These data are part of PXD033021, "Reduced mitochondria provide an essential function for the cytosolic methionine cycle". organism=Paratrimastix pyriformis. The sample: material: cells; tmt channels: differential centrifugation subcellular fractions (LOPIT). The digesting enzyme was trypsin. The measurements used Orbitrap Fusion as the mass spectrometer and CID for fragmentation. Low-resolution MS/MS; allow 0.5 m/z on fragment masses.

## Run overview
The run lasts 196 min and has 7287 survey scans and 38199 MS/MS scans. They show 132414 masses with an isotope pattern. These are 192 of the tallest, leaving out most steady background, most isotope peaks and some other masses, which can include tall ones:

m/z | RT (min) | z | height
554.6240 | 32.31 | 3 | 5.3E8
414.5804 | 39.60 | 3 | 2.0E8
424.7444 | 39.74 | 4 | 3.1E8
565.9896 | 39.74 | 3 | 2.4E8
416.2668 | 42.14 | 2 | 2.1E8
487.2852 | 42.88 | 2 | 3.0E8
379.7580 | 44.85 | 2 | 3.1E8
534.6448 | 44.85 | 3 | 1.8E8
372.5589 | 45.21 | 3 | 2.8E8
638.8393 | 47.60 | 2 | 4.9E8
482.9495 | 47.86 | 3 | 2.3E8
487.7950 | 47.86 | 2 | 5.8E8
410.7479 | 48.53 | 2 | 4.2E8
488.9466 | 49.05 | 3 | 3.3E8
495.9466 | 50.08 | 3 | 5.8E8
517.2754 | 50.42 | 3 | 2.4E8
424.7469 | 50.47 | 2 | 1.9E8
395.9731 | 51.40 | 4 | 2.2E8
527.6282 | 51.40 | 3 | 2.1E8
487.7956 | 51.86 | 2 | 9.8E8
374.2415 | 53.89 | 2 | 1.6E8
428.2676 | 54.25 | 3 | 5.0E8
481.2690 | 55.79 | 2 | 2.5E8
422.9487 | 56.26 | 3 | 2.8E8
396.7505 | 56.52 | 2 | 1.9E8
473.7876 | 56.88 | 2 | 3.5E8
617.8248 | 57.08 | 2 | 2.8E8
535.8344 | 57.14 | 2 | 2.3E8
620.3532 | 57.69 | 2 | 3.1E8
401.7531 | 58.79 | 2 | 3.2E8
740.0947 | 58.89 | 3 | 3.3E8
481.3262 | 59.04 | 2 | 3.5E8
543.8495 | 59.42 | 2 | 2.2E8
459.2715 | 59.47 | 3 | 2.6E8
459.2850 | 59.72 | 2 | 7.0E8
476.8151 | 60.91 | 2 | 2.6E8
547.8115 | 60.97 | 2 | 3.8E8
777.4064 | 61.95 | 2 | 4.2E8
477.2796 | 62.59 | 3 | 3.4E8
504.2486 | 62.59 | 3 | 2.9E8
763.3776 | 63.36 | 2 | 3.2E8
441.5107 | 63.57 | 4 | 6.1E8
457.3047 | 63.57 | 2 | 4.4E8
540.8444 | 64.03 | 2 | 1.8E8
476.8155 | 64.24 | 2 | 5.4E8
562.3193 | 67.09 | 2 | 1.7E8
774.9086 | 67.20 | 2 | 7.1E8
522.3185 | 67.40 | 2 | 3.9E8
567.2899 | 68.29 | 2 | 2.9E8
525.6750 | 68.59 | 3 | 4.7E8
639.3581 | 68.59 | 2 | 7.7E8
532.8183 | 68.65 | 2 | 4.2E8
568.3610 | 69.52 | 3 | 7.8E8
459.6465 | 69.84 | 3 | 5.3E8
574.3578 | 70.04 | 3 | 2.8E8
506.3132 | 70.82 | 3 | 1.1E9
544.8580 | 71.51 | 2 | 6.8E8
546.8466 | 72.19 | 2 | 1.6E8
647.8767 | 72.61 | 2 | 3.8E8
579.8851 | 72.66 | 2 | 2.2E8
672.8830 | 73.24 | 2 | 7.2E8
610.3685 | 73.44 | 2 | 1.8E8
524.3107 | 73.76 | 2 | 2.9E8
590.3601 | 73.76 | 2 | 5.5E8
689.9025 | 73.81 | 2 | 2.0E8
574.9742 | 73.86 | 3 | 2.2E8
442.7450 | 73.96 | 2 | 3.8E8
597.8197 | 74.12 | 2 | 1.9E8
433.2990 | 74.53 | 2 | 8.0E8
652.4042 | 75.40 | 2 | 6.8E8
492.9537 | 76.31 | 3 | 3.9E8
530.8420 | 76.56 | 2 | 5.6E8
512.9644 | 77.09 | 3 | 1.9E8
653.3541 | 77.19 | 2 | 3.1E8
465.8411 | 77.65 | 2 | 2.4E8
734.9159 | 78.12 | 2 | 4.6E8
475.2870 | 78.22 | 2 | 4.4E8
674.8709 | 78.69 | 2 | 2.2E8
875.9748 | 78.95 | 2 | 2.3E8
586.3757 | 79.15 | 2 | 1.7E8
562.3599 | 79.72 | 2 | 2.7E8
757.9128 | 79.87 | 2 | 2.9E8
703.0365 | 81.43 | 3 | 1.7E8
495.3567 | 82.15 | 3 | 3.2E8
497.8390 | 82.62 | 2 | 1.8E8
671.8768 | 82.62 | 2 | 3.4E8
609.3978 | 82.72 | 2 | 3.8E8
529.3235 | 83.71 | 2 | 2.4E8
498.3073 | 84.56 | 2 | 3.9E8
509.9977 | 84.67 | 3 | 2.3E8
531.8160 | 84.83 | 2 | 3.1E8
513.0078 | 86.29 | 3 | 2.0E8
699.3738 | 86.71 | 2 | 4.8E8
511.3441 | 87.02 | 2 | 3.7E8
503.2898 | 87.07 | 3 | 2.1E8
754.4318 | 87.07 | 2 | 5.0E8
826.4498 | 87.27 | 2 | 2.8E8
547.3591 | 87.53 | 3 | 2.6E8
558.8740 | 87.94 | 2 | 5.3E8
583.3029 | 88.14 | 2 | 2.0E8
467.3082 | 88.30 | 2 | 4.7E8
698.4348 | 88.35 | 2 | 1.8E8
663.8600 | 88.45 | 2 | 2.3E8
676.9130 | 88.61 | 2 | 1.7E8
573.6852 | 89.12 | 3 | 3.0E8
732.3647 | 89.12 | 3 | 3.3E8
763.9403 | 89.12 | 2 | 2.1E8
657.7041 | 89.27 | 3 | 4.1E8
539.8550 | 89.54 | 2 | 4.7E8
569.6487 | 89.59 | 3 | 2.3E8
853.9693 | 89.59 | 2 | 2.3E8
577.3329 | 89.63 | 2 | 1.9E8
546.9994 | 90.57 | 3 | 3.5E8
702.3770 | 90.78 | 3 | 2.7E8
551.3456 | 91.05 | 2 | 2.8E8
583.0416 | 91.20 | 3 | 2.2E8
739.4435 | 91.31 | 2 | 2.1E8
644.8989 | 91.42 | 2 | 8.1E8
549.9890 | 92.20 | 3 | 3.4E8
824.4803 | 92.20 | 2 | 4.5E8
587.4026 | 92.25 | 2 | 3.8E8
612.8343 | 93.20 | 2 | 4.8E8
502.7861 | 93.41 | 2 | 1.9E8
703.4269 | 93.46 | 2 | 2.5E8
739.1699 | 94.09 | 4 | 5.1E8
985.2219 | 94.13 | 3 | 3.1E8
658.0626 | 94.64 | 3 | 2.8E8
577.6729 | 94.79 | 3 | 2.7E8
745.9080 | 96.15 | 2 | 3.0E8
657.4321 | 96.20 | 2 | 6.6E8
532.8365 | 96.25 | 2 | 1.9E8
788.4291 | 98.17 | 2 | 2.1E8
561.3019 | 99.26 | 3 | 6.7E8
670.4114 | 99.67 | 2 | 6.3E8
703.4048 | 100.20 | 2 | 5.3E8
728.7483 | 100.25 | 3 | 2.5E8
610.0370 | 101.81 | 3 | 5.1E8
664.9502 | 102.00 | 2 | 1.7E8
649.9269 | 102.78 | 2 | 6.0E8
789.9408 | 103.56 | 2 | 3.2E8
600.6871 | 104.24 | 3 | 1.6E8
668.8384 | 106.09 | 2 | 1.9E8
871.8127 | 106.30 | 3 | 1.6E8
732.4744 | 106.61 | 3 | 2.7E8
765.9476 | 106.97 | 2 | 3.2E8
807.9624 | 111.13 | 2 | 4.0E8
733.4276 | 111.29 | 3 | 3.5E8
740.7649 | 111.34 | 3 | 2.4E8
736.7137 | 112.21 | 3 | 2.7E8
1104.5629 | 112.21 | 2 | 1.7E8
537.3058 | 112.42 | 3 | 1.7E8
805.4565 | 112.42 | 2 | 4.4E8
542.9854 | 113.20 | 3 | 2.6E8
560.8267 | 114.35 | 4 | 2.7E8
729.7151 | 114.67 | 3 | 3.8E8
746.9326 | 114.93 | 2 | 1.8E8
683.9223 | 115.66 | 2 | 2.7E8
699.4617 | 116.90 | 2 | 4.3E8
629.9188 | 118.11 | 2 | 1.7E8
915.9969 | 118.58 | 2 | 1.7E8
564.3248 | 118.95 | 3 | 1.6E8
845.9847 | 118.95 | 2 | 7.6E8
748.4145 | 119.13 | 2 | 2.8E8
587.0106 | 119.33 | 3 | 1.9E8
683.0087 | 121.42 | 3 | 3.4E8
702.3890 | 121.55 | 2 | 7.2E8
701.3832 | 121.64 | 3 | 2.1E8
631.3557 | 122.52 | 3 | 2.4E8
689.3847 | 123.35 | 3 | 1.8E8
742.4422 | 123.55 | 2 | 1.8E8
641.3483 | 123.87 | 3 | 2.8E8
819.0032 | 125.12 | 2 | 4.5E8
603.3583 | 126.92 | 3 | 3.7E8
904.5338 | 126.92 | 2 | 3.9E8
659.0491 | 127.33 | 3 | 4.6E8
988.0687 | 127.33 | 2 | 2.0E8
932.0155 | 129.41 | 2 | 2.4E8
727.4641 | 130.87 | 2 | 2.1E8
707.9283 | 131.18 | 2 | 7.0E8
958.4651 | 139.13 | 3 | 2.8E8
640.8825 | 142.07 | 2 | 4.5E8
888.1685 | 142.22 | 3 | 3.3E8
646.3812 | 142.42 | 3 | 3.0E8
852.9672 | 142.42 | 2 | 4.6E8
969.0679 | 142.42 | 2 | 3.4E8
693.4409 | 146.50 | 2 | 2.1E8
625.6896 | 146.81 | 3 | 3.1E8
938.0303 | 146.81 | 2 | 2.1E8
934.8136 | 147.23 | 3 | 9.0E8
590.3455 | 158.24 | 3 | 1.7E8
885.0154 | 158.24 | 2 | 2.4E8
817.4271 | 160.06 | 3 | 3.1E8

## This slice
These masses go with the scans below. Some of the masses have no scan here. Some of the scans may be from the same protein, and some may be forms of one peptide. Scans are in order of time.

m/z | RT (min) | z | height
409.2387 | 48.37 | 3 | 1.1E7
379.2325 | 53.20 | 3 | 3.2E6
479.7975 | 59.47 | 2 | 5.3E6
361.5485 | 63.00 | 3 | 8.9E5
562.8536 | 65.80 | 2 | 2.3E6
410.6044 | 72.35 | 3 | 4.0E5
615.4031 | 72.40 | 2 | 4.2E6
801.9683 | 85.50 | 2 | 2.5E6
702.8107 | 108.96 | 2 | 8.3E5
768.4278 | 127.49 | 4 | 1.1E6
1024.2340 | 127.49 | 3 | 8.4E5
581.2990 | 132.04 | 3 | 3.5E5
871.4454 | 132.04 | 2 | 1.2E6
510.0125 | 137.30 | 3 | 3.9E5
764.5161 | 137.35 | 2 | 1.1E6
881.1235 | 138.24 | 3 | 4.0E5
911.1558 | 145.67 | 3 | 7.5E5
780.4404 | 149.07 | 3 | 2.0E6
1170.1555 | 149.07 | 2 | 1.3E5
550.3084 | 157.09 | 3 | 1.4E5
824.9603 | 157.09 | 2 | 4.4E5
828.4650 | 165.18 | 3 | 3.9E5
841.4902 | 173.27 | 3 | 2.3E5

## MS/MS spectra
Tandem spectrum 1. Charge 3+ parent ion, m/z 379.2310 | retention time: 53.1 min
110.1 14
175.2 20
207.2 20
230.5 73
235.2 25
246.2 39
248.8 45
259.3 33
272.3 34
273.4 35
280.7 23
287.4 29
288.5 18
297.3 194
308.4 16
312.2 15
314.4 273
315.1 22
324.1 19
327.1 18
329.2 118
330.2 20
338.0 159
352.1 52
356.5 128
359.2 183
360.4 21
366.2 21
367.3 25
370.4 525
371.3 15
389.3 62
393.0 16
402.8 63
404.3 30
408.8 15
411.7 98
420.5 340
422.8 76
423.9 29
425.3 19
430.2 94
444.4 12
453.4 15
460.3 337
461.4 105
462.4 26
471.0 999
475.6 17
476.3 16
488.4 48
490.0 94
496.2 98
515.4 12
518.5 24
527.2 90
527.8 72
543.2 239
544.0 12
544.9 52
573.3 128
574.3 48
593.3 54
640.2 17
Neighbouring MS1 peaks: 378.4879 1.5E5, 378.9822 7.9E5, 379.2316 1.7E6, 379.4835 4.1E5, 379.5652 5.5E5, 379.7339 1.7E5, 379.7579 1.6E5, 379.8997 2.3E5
Annotated peaks:
175.2  y1 +R
246.2  y2 +A
359.2  y3 +I
496.2  y4 +H
593.3  y5 +P
297.3  y5++
430.2  b2 +[+229.1629]-EA
543.2  b3 +L
Call: [+229.1629]-EALPHIAR
Estimated probability: 0.99
Protein: Uncharacterized protein (PAPYR_310, A0ABQ8UVD8)

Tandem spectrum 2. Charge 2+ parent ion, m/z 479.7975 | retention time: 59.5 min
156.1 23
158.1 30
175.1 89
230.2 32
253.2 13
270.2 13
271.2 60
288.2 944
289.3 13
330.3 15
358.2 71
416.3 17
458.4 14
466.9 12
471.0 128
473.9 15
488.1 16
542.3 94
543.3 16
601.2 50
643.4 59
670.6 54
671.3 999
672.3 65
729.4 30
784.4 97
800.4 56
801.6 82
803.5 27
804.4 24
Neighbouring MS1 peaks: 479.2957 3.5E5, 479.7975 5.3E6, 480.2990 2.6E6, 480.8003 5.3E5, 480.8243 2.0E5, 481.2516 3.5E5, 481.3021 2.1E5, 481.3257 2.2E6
Annotated peaks:
175.1  y1 +R
288.2  y2 +L
601.2  y5 +LEA
358.2  b2 +[+229.1629]-GA
671.3  b5 +LEA
784.4  b6 +L
158.1  y1-NH3
271.2  y2-NH3
643.4  a5
Call: [+229.1629]-GALEALR
Estimated probability: 0.75
Protein: Uncharacterized protein (PAPYR_310, A0ABQ8UVD8), if the peptide is right

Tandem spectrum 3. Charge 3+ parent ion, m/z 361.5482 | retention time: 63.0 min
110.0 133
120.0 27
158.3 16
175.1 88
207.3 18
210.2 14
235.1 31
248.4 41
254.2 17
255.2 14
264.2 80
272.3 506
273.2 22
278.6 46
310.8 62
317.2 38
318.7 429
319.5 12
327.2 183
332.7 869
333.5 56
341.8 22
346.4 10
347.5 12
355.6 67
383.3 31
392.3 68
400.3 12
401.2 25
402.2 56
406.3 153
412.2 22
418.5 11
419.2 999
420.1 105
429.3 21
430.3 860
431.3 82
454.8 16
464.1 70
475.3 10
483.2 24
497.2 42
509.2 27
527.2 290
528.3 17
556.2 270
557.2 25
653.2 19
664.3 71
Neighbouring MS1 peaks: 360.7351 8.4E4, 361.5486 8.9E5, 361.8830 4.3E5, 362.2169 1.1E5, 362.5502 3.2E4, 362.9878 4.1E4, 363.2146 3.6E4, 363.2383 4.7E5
Annotated peaks:
175.1  y1 +R
272.3  y2 +P
419.2  y3 +F
556.2  y4 +H
278.6  y4++
327.2  y5++ +P
317.2  b1 +[+229.1629]-S
430.3  b2 +L
527.2  b3 +P
664.3  b4 +H
332.7  b4++
406.3  b5++ +F
401.2  y3-H2O
412.2  b2-H2O
509.2  b3-H2O
110.0  imm. H
120.0  imm. F
420.1  y3 13C
431.3  b2 13C
528.3  b3 13C
557.2  y4 13C
Call: [+229.1629]-SLPHFPR
Estimated probability: 0.99
Protein: DNA-directed RNA polymerase subunit (PAPYR_1199, A0ABQ8UWU1)

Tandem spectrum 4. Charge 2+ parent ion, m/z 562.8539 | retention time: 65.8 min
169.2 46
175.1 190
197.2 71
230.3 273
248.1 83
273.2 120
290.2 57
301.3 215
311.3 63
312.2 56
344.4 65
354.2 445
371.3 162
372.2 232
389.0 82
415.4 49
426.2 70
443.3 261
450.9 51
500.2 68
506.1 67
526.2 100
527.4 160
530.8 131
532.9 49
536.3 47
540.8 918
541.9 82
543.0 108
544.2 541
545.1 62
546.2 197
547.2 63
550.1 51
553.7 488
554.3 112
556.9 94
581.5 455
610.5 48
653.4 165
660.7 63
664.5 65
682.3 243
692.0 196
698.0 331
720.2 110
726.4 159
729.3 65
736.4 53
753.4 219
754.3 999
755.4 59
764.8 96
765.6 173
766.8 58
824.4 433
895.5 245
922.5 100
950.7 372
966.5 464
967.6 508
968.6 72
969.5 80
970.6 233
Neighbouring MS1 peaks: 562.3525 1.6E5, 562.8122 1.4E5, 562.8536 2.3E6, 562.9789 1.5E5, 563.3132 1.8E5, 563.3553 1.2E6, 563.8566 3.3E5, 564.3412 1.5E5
Annotated peaks:
175.1  y1 +R
371.3  y3 +PV
581.5  y5 +PL
682.3  y6 +T
753.4  y7 +A
824.4  y8 +A
301.3  b1 +[+229.1629]-A
372.2  b2 +A
443.3  b3 +A
544.2  b4 +T
754.3  b6 +PL
950.7  b8 +PV
664.5  y6-H2O
354.2  b2-H2O
526.2  b4-H2O
273.2  a1
344.4  a2
415.4  a3
922.5  a8
553.7  precursor-H2O++
545.1  b4 13C
755.4  b6 13C
Call: [+229.1629]-AAATPLPVR
Estimated probability: 0.99
Protein: Uncharacterized protein (PAPYR_310, A0ABQ8UVD8)

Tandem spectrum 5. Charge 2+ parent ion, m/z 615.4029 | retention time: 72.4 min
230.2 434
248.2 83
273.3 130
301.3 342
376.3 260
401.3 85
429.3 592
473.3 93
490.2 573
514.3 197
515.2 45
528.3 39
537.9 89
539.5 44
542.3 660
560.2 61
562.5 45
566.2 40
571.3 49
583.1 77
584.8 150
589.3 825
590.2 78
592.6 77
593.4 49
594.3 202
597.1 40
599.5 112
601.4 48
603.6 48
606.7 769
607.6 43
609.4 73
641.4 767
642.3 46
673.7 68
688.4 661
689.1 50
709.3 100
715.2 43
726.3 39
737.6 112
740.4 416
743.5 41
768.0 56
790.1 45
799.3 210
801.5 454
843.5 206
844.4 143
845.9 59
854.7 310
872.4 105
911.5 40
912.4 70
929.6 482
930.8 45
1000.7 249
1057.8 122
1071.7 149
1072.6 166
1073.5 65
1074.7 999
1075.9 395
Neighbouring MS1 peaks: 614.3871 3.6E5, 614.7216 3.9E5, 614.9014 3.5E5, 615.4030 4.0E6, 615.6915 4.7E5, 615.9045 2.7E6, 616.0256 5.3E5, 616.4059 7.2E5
Annotated peaks:
376.3  y1 +K[+229.1629]
490.2  y2 +N
589.3  y3 +V
688.4  y4 +V
801.5  y5 +L
929.6  y6 +Q
301.3  b1 +[+229.1629]-A
429.3  b2 +Q
542.3  b3 +L
641.4  b4 +V
740.4  b5 +V
473.3  y2-NH3
571.3  y3-H2O
911.5  y6-H2O
273.3  a1
401.3  a2
514.3  a3
606.7  precursor-H2O++
590.2  y3 13C
642.3  b4 13C
Call: [+229.1629]-AQLVVNK[+229.1629]
Estimated probability: 0.99
Protein: DNA-directed RNA polymerase subunit (PAPYR_1199, A0ABQ8UWU1)

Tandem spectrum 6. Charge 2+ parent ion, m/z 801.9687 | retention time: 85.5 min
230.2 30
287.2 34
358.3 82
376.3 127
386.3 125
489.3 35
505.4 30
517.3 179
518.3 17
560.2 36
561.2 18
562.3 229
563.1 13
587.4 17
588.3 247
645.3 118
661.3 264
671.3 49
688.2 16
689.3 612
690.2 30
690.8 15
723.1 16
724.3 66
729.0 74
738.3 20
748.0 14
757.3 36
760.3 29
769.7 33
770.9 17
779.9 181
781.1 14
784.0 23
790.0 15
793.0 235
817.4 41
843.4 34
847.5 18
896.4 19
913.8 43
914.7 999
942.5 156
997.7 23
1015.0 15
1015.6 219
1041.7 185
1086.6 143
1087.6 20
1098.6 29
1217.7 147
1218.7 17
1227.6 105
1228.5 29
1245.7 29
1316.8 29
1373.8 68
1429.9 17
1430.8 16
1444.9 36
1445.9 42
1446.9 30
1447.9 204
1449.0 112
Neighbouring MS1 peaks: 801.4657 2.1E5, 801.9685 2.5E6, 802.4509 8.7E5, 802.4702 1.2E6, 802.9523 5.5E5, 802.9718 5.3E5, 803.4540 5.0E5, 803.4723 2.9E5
Annotated peaks:
376.3  y1 +K[+229.1629]
505.4  y2 +E
562.3  y3 +G
661.3  y4 +V
760.3  y5 +V
817.4  y6 +G
914.7  y7 +P
1015.6  y8 +T
1086.6  y9 +A
1217.7  y10 +M
1316.8  y11 +V
287.2  b1 +[+229.1629]-G
386.3  b2 +V
517.3  b3 +M
588.3  b4 +A
689.3  b5 +T
843.4  b7 +PG
942.5  b8 +V
1041.7  b9 +V
1098.6  b10 +G
1227.6  b11 +E
997.7  y8-H2O
671.3  b5-H2O
489.3  a3
560.2  a4
358.3  a2 or y1-H2O
793.0  precursor-H2O++
518.3  b3 13C
563.1  y3 13C
690.2  b5 13C
1087.6  y9 13C
1218.7  y10 13C
1228.5  b11 13C
Call: [+229.1629]-GVMATPGVVGEK[+229.1629]
Estimated probability: 0.99
Protein: DNA-directed RNA polymerase subunit (PAPYR_1199, A0ABQ8UWU1)

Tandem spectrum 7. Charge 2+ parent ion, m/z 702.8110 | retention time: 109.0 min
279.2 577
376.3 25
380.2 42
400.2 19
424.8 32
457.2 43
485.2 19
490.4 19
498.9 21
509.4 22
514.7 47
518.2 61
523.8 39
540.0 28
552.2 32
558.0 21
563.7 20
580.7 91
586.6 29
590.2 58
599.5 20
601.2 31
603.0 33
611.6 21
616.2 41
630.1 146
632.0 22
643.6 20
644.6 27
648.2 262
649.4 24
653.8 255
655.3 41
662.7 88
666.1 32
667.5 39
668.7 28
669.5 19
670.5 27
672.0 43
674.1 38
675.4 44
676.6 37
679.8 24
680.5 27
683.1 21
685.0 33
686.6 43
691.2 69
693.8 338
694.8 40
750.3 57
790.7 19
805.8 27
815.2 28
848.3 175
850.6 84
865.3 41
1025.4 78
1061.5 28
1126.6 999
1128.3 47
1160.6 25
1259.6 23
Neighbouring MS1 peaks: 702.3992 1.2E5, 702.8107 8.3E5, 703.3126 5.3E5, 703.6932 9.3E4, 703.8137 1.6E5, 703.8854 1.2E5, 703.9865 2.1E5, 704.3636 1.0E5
Annotated peaks:
279.2  y2 +PY
380.2  y3 +T
655.3  y5 +DC[+57.0215]
815.2  y6 +C[+57.0215]
590.2  b3 +[+229.1629]-FNV
750.3  b4 +C[+57.0215]
865.3  b5 +D
1025.4  b6 +C[+57.0215]
1126.6  b7 +T
848.3  b5-NH3
693.8  precursor-H2O++
Call: [+229.1629]-FNVC[+57.0215]DC[+57.0215]TPY
Estimated probability: 0.98
Protein: DNA-directed RNA polymerase subunit (PAPYR_1199, A0ABQ8UWU1)

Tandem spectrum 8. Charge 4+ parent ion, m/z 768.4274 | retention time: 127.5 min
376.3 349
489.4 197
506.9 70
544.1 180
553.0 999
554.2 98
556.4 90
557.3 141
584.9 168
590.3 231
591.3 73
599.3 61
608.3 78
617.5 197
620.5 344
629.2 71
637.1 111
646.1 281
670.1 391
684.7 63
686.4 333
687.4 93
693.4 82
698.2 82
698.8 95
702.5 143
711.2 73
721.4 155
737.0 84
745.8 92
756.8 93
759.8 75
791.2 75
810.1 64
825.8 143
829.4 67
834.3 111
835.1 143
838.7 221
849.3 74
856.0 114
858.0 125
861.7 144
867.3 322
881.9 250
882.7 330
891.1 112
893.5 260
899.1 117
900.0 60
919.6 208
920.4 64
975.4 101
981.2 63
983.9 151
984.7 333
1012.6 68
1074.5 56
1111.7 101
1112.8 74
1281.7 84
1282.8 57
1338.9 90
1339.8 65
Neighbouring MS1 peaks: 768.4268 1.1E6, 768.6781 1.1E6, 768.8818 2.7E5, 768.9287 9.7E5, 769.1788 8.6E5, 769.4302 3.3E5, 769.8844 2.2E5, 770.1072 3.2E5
Annotated peaks:
376.3  y1 +K[+229.1629]
489.4  y2 +L
590.3  y3 +T
721.4  y4 +M
849.3  y5 +Q
553.0  y8++ +PGT
617.5  y9++ +E
646.1  y10++ +G
702.5  y11++ +I
745.8  y12++ +S
810.1  y13++ +Q
838.7  y14++ +G
867.3  y15++ +G
557.3  b3 +[+229.1629]-TLI
686.4  b4 +E
1012.6  b8
620.5  b11++ +VGA
1338.9  b12 +V
670.1  b12++
698.8  b13++ +G
791.2  b15++ +GQ
834.3  b16++ +S
891.1  b17++ +I
919.6  b18++ +G
983.9  b19++ +E
829.4  y14-H2O++
858.0  y15-H2O++
1111.7  b9 or b22++
591.3  y3 13C
687.4  b4 13C
1339.8  b12 13C
Call: [+229.1629]-TLIEPGTAVGAVGGQSIGEPGTQMTLK[+229.1629]
Estimated probability: 0.99
Protein: DNA-directed RNA polymerase subunit (PAPYR_1199, A0ABQ8UWU1)

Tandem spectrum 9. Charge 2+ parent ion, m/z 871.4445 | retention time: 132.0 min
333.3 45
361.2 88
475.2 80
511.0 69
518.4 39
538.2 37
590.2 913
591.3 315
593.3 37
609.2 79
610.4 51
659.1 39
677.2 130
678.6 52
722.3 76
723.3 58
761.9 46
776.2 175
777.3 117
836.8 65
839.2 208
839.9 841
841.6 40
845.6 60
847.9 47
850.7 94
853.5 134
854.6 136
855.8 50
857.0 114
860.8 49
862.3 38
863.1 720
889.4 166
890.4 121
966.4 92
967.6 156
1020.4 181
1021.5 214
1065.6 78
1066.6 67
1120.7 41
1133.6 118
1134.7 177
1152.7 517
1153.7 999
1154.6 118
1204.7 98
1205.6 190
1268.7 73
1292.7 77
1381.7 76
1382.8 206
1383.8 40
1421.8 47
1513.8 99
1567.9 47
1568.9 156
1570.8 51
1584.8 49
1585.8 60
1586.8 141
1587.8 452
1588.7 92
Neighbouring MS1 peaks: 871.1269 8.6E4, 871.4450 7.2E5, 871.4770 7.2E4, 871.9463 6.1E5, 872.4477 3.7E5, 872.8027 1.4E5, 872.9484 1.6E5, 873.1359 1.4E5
Annotated peaks:
538.2  y4
609.2  y5 +A
722.3  y6 +L
853.5  y7 +M
966.4  y8 +L
1065.6  y9 +V
1152.7  y10 +S
1381.7  y12 +ND
361.2  b1 +[+229.1629]-M
475.2  b2 +N
590.2  b3 +D
677.2  b4 +S
776.2  b5 +V
889.4  b6 +L
1020.4  b7 +M
1133.6  b8 +L
1204.7  b9 +A
1567.9  b12 +SFE
1421.8  b11-NH3
333.3  a1
591.3  b3 13C
890.4  b6 13C
1066.6  y9 13C
Call: [+229.1629]-MNDSVLMLASFER
Estimated probability: 0.99
Protein: DNA-directed RNA polymerase subunit (PAPYR_1199, A0ABQ8UWU1)

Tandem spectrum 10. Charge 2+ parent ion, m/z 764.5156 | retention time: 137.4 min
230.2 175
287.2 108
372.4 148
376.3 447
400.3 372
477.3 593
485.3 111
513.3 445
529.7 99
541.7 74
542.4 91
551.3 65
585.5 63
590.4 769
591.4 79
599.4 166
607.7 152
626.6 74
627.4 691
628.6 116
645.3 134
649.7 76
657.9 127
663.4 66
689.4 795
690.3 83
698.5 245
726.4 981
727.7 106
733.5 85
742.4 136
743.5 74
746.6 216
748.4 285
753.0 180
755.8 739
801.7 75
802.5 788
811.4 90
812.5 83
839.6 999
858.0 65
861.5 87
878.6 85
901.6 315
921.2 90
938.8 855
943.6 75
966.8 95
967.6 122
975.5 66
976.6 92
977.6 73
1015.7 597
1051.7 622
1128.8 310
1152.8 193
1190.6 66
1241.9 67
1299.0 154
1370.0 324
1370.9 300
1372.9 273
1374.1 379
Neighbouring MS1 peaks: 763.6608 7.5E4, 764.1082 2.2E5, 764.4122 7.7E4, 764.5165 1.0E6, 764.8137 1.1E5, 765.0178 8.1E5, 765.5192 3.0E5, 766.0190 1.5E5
Annotated peaks:
376.3  y1 +K[+229.1629]
477.3  y2 +T
590.4  y3 +L
689.4  y4 +V
802.5  y5 +I
901.6  y6 +V
1015.7  y7 +N
1128.8  y8 +L
1241.9  y9 +L
287.2  b1 +[+229.1629]-G
400.3  b2 +L
513.3  b3 +L
627.4  b4 +N
726.4  b5 +V
839.6  b6 +I
1051.7  b8 +VL
1152.8  b9 +T
372.4  a2
485.3  a3
599.4  a4
698.5  a5
755.8  precursor-H2O++
591.4  y3 13C
690.3  y4 13C
Call: [+229.1629]-GLLNVIVLTK[+229.1629]
Estimated probability: 0.99
Protein: Uncharacterized protein (PAPYR_10404, A0ABQ8U614)

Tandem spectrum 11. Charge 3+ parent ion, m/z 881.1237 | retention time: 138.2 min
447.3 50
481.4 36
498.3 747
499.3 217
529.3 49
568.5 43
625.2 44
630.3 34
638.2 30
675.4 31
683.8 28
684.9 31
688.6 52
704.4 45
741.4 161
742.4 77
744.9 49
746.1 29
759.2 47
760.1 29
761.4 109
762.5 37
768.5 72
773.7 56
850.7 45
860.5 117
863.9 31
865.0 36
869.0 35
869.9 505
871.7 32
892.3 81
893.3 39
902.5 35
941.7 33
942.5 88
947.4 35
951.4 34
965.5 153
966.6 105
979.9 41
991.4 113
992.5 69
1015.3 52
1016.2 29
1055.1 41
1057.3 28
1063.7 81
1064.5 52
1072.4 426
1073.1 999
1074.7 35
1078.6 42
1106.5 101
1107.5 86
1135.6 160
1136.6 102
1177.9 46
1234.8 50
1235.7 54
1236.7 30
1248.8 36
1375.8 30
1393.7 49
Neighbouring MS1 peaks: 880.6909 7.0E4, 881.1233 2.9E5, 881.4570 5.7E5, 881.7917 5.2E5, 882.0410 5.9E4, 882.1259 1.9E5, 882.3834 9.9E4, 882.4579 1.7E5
Annotated peaks:
498.3  y4
741.4  y7 +GAD
965.5  y9 +SH
1078.6  y10 +L
1135.6  y11 +G
568.5  y11++
1248.8  y12 +I
675.4  y13++ +T
768.5  y15++ +EG
529.3  b3 +[+229.1629]-DAL
630.3  b4 +T
761.4  b5 +M
892.3  b6 +M
991.4  b7 +V
1106.5  b8 +D
1235.7  b9 +E
1393.7  b11 +GT
1072.4  b19++
860.5  y8-H2O
744.9  b12-H2O++
1063.7  b19-H2O++
499.3  y4 13C
742.4  y7 13C
762.5  b5 13C
893.3  b6 13C
966.6  y9 13C
992.5  b7 13C
1107.5  b8 13C
1136.6  y11 13C
1236.7  b9 13C
Call: [+229.1629]-DALTMMVDEGTIGLSHGADPIIR
Estimated probability: 0.99
Protein: DNA helicase (PAPYR_487, A0ABQ8UY60)

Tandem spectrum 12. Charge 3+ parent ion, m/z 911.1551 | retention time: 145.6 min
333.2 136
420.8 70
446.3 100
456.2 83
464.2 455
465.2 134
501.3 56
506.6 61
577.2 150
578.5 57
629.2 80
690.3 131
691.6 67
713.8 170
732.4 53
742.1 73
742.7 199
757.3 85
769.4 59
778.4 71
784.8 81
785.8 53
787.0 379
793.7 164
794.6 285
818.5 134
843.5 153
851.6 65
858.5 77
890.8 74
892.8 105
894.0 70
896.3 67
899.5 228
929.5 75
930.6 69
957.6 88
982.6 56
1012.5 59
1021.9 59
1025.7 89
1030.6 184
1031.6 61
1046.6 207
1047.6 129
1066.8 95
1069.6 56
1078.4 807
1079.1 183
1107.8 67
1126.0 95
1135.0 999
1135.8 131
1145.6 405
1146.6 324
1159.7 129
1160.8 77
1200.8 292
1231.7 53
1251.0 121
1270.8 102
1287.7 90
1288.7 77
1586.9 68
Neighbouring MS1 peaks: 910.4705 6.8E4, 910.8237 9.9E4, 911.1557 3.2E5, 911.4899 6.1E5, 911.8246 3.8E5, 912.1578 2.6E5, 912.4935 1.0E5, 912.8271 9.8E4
Annotated peaks:
333.2  y3 +TGR
464.2  y4 +M
577.2  y5 +L
690.3  y6 +L
818.5  y7 +Q
1046.6  y9 +DL
1159.7  y10 +I
1287.7  y12 +GA
1586.9  y15 +PTT
793.7  y15++
851.6  y16++ +D
501.3  b3 +[+229.1629]-SAL
757.3  b5 +QQ
858.5  b6 +T
929.5  b7 +A
1030.6  b8 +T
1145.6  b9 +D
787.0  b14++
843.5  b15++ +I
957.6  b17++ +DL
1078.4  b19++ +QL
1135.0  b20++ +L
1251.0  b22++ +MT
446.3  y4-H2O
713.8  b12-H2O++
465.2  y4 13C
1031.6  b8 13C
1047.6  y9 13C
1146.6  b9 13C
1160.8  y10 13C
1288.7  y12 13C
Call: [+229.1629]-SALQQTATDPTTGAIDLQLLMTGR
Estimated probability: 0.99
Protein: DNA helicase (PAPYR_487, A0ABQ8UY60)

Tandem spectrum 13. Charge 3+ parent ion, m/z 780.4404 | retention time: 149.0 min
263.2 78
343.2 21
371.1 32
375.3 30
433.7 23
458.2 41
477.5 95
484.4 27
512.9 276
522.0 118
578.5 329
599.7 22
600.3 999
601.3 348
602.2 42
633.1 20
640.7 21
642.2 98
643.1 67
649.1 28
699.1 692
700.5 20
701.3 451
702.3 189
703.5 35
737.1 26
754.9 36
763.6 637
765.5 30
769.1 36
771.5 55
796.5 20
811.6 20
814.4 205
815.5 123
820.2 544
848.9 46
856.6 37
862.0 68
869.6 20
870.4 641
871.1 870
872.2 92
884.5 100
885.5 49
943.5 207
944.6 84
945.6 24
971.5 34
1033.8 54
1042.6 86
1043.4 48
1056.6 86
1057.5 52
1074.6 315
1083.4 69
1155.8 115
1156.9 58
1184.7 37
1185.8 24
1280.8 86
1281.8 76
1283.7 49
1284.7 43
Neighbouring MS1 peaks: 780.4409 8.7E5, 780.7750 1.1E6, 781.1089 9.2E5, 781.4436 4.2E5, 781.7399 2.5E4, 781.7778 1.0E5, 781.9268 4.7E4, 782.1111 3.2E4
Annotated peaks:
375.3  y3 +TVR
600.3  y5 +PQ
701.3  y6 +T
814.4  y7 +I
943.5  y8 +E
1056.6  y9 +L
1184.7  y10 +Q
343.2  b1 +[+229.1629]-L
458.2  b2 +D
771.5  b5 +PDT
884.5  b6 +L
971.5  b7 +S
1042.6  b8 +A
522.0  b8++
1155.8  b9 +L
578.5  b9++
1283.7  b10 +Q
642.2  b10++
699.1  b11++ +L
763.6  b12++ +E
820.2  b13++ +I
870.4  b14++ +T
1033.8  b17++ +PQT
796.5  y7-H2O
601.3  y5 13C
702.3  y6 13C
815.5  y7 13C
885.5  b6 13C
944.6  y8 13C
1057.5  y9 13C
1156.9  b9 13C
1185.8  y10 13C
1284.7  b10 13C
Call: [+229.1629]-LDPDTLSALQLEITPQTVR
Estimated probability: 0.99
Protein: DNA-directed RNA polymerase subunit (PAPYR_1199, A0ABQ8UWU1)

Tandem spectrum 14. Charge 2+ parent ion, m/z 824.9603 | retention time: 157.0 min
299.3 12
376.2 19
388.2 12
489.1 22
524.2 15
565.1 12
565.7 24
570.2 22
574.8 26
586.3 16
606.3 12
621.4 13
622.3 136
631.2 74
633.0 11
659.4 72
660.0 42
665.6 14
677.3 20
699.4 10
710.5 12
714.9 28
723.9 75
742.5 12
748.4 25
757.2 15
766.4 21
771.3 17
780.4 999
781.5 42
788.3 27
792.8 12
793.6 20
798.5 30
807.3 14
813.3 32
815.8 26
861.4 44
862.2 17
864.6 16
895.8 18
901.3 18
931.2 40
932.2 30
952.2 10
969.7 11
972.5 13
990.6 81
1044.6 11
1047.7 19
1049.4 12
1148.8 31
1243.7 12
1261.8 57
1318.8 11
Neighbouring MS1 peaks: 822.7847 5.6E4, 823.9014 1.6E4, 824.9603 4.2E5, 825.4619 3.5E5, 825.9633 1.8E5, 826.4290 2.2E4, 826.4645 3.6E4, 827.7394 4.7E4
Annotated peaks:
788.3  y8
677.3  b5
748.4  b6 +A
861.4  b7 +L
990.6  b8 +E
1148.8  b10 +GT
1261.8  b11 +L
862.2  b7 13C
Call: [+229.1629]-AASFAALEGTLGQIA
Estimated probability: 0.99
Protein: Uncharacterized protein (PAPYR_310, A0ABQ8UVD8)

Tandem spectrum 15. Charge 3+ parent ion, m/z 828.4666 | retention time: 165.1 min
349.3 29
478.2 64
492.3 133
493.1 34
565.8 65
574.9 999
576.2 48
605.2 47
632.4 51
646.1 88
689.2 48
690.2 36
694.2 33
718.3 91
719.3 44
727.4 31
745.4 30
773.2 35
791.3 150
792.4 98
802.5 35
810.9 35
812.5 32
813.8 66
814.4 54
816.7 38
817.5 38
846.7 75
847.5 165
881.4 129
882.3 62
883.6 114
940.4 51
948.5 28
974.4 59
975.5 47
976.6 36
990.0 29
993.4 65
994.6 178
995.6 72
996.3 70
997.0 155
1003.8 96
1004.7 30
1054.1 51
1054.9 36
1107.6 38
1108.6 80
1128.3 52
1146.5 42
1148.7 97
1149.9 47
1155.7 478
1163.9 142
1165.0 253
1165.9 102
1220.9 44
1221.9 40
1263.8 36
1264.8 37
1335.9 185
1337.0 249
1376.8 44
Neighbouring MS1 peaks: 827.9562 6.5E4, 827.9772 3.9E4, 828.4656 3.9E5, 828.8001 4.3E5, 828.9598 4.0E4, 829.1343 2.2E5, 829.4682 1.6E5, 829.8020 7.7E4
Annotated peaks:
478.2  y4
694.2  y6 +SE
791.3  y7 +P
1148.7  y8 +K[+229.1629]
574.9  y8++
1263.8  y9 +D
632.4  y9++
1376.8  y10 +L
689.2  y10++
745.4  y11++ +I
883.6  y13++ +YL
997.0  y15++ +LI
492.3  b2 +[+229.1629]-FD
605.2  b3 +L
718.3  b4 +I
881.4  b5 +Y
994.6  b6 +L
1107.6  b7 +I
1220.9  b8 +L
1335.9  b9 +D
847.5  b10++ +K[+229.1629]
1003.8  b13++ +PSE
349.3  a1
719.3  b4 13C
792.4  y7 13C
882.3  b5 13C
995.6  b6 13C
1221.9  b8 13C
Call: [+229.1629]-FDLIYLILDK[+229.1629]PSETSDR
Estimated probability: 0.99
Protein: DNA helicase (PAPYR_487, A0ABQ8UY60)

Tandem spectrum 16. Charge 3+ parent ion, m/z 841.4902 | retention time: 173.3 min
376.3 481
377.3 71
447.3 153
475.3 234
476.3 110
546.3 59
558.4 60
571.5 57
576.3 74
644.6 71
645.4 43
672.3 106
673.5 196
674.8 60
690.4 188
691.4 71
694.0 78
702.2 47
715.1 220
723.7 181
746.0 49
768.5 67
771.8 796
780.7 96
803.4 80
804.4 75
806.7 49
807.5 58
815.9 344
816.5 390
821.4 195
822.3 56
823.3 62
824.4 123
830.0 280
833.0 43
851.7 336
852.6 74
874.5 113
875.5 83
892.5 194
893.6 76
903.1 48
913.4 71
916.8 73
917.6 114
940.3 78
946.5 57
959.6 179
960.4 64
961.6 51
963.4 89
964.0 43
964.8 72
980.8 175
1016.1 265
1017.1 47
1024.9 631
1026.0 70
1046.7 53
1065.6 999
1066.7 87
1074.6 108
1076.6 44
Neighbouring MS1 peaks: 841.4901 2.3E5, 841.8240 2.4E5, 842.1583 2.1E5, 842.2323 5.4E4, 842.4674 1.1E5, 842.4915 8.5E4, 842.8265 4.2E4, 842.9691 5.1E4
Annotated peaks:
376.3  y1 +K[+229.1629]
475.3  y2 +V
576.3  y3 +T
690.4  y4 +N
821.4  y5 +M
892.5  y6 +A
1076.6  y8 +LA
959.6  b7
1046.7  b8 +S
780.7  b13++
815.9  b14++ +A
851.7  b15++ +A
1024.9  b18++ +MNT
1074.6  b19++ +V
558.4  y3-H2O
672.3  y4-H2O
803.4  y5-H2O
874.5  y6-H2O
830.0  y14-H2O++
715.1  b12-H2O++
377.3  y1 13C
691.4  y4 13C
822.3  y5 13C
893.6  y6 13C
960.4  b7 13C
Call: [+229.1629]-TLTSTLISLEGTLAAMNTVK[+229.1629]
Estimated probability: 0.99
Protein: Vacuolar-sorting protein 54 (PAPYR_1858, A0ABQ8URH0)

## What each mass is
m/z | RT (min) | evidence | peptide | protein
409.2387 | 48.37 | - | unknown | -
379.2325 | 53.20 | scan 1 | [+229.1629]-EALPHIAR | Uncharacterized protein (A0ABQ8UVD8)
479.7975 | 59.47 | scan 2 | [+229.1629]-GALEALR (uncertain) | Uncharacterized protein (A0ABQ8UVD8), if the peptide is right
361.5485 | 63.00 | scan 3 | [+229.1629]-SLPHFPR | DNA-directed RNA polymerase subunit (A0ABQ8UWU1)
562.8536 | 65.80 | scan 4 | [+229.1629]-AAATPLPVR | Uncharacterized protein (A0ABQ8UVD8)
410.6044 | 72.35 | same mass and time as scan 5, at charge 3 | [+229.1629]-AQLVVNK[+229.1629] | DNA-directed RNA polymerase subunit (A0ABQ8UWU1)
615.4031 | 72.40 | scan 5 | [+229.1629]-AQLVVNK[+229.1629] | DNA-directed RNA polymerase subunit (A0ABQ8UWU1)
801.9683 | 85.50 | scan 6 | [+229.1629]-GVMATPGVVGEK[+229.1629] | DNA-directed RNA polymerase subunit (A0ABQ8UWU1)
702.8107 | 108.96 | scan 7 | [+229.1629]-FNVC[+57.0215]DC[+57.0215]TPY | DNA-directed RNA polymerase subunit (A0ABQ8UWU1)
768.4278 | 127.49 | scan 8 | [+229.1629]-TLIEPGTAVGAVGGQSIGEPGTQMTLK[+229.1629] | DNA-directed RNA polymerase subunit (A0ABQ8UWU1)
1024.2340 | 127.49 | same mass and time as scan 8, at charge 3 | [+229.1629]-TLIEPGTAVGAVGGQSIGEPGTQMTLK[+229.1629] | DNA-directed RNA polymerase subunit (A0ABQ8UWU1)
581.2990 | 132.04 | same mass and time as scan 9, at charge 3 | [+229.1629]-MNDSVLMLASFER | DNA-directed RNA polymerase subunit (A0ABQ8UWU1)
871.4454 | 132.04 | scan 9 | [+229.1629]-MNDSVLMLASFER | DNA-directed RNA polymerase subunit (A0ABQ8UWU1)
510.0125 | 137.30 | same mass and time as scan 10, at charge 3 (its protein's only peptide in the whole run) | [+229.1629]-GLLNVIVLTK[+229.1629] | Uncharacterized protein (A0ABQ8U614) (rests on one peptide)
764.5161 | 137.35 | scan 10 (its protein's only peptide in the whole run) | [+229.1629]-GLLNVIVLTK[+229.1629] | Uncharacterized protein (A0ABQ8U614) (rests on one peptide)
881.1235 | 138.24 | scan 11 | [+229.1629]-DALTMMVDEGTIGLSHGADPIIR | DNA helicase (A0ABQ8UY60)
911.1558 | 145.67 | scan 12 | [+229.1629]-SALQQTATDPTTGAIDLQLLMTGR | DNA helicase (A0ABQ8UY60)
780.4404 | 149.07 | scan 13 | [+229.1629]-LDPDTLSALQLEITPQTVR | DNA-directed RNA polymerase subunit (A0ABQ8UWU1)
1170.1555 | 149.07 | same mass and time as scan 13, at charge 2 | [+229.1629]-LDPDTLSALQLEITPQTVR | DNA-directed RNA polymerase subunit (A0ABQ8UWU1)
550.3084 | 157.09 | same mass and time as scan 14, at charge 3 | [+229.1629]-AASFAALEGTLGQIA | Uncharacterized protein (A0ABQ8UVD8)
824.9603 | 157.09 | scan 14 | [+229.1629]-AASFAALEGTLGQIA | Uncharacterized protein (A0ABQ8UVD8)
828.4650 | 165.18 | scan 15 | [+229.1629]-FDLIYLILDK[+229.1629]PSETSDR | DNA helicase (A0ABQ8UY60)
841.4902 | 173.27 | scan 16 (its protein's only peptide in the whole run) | [+229.1629]-TLTSTLISLEGTLAAMNTVK[+229.1629] | Vacuolar-sorting protein 54 (A0ABQ8URH0) (rests on one peptide)

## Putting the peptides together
- Scans 1, 4 and 14: 3 peptides of Uncharacterized protein (PAPYR_310, A0ABQ8UVD8). These scans cover residues 332-340, 374-381 and 451-465 of its 577 residues. Scan 2 may belong here too.
- Scans 3, 5, 6, 7, 8, 9 and 13: 7 peptides of DNA-directed RNA polymerase subunit (PAPYR_1199, A0ABQ8UWU1). These scans cover residues 477-485, 832-838, 1083-1109, 1145-1151, 1190-1208, 1294-1305 and 1371-1383 of its 1470 residues.
- Scans 11, 12 and 15: 3 peptides of DNA helicase (PAPYR_487, A0ABQ8UY60). These scans cover residues 321-337, 512-535 and 587-609 of its 613 residues.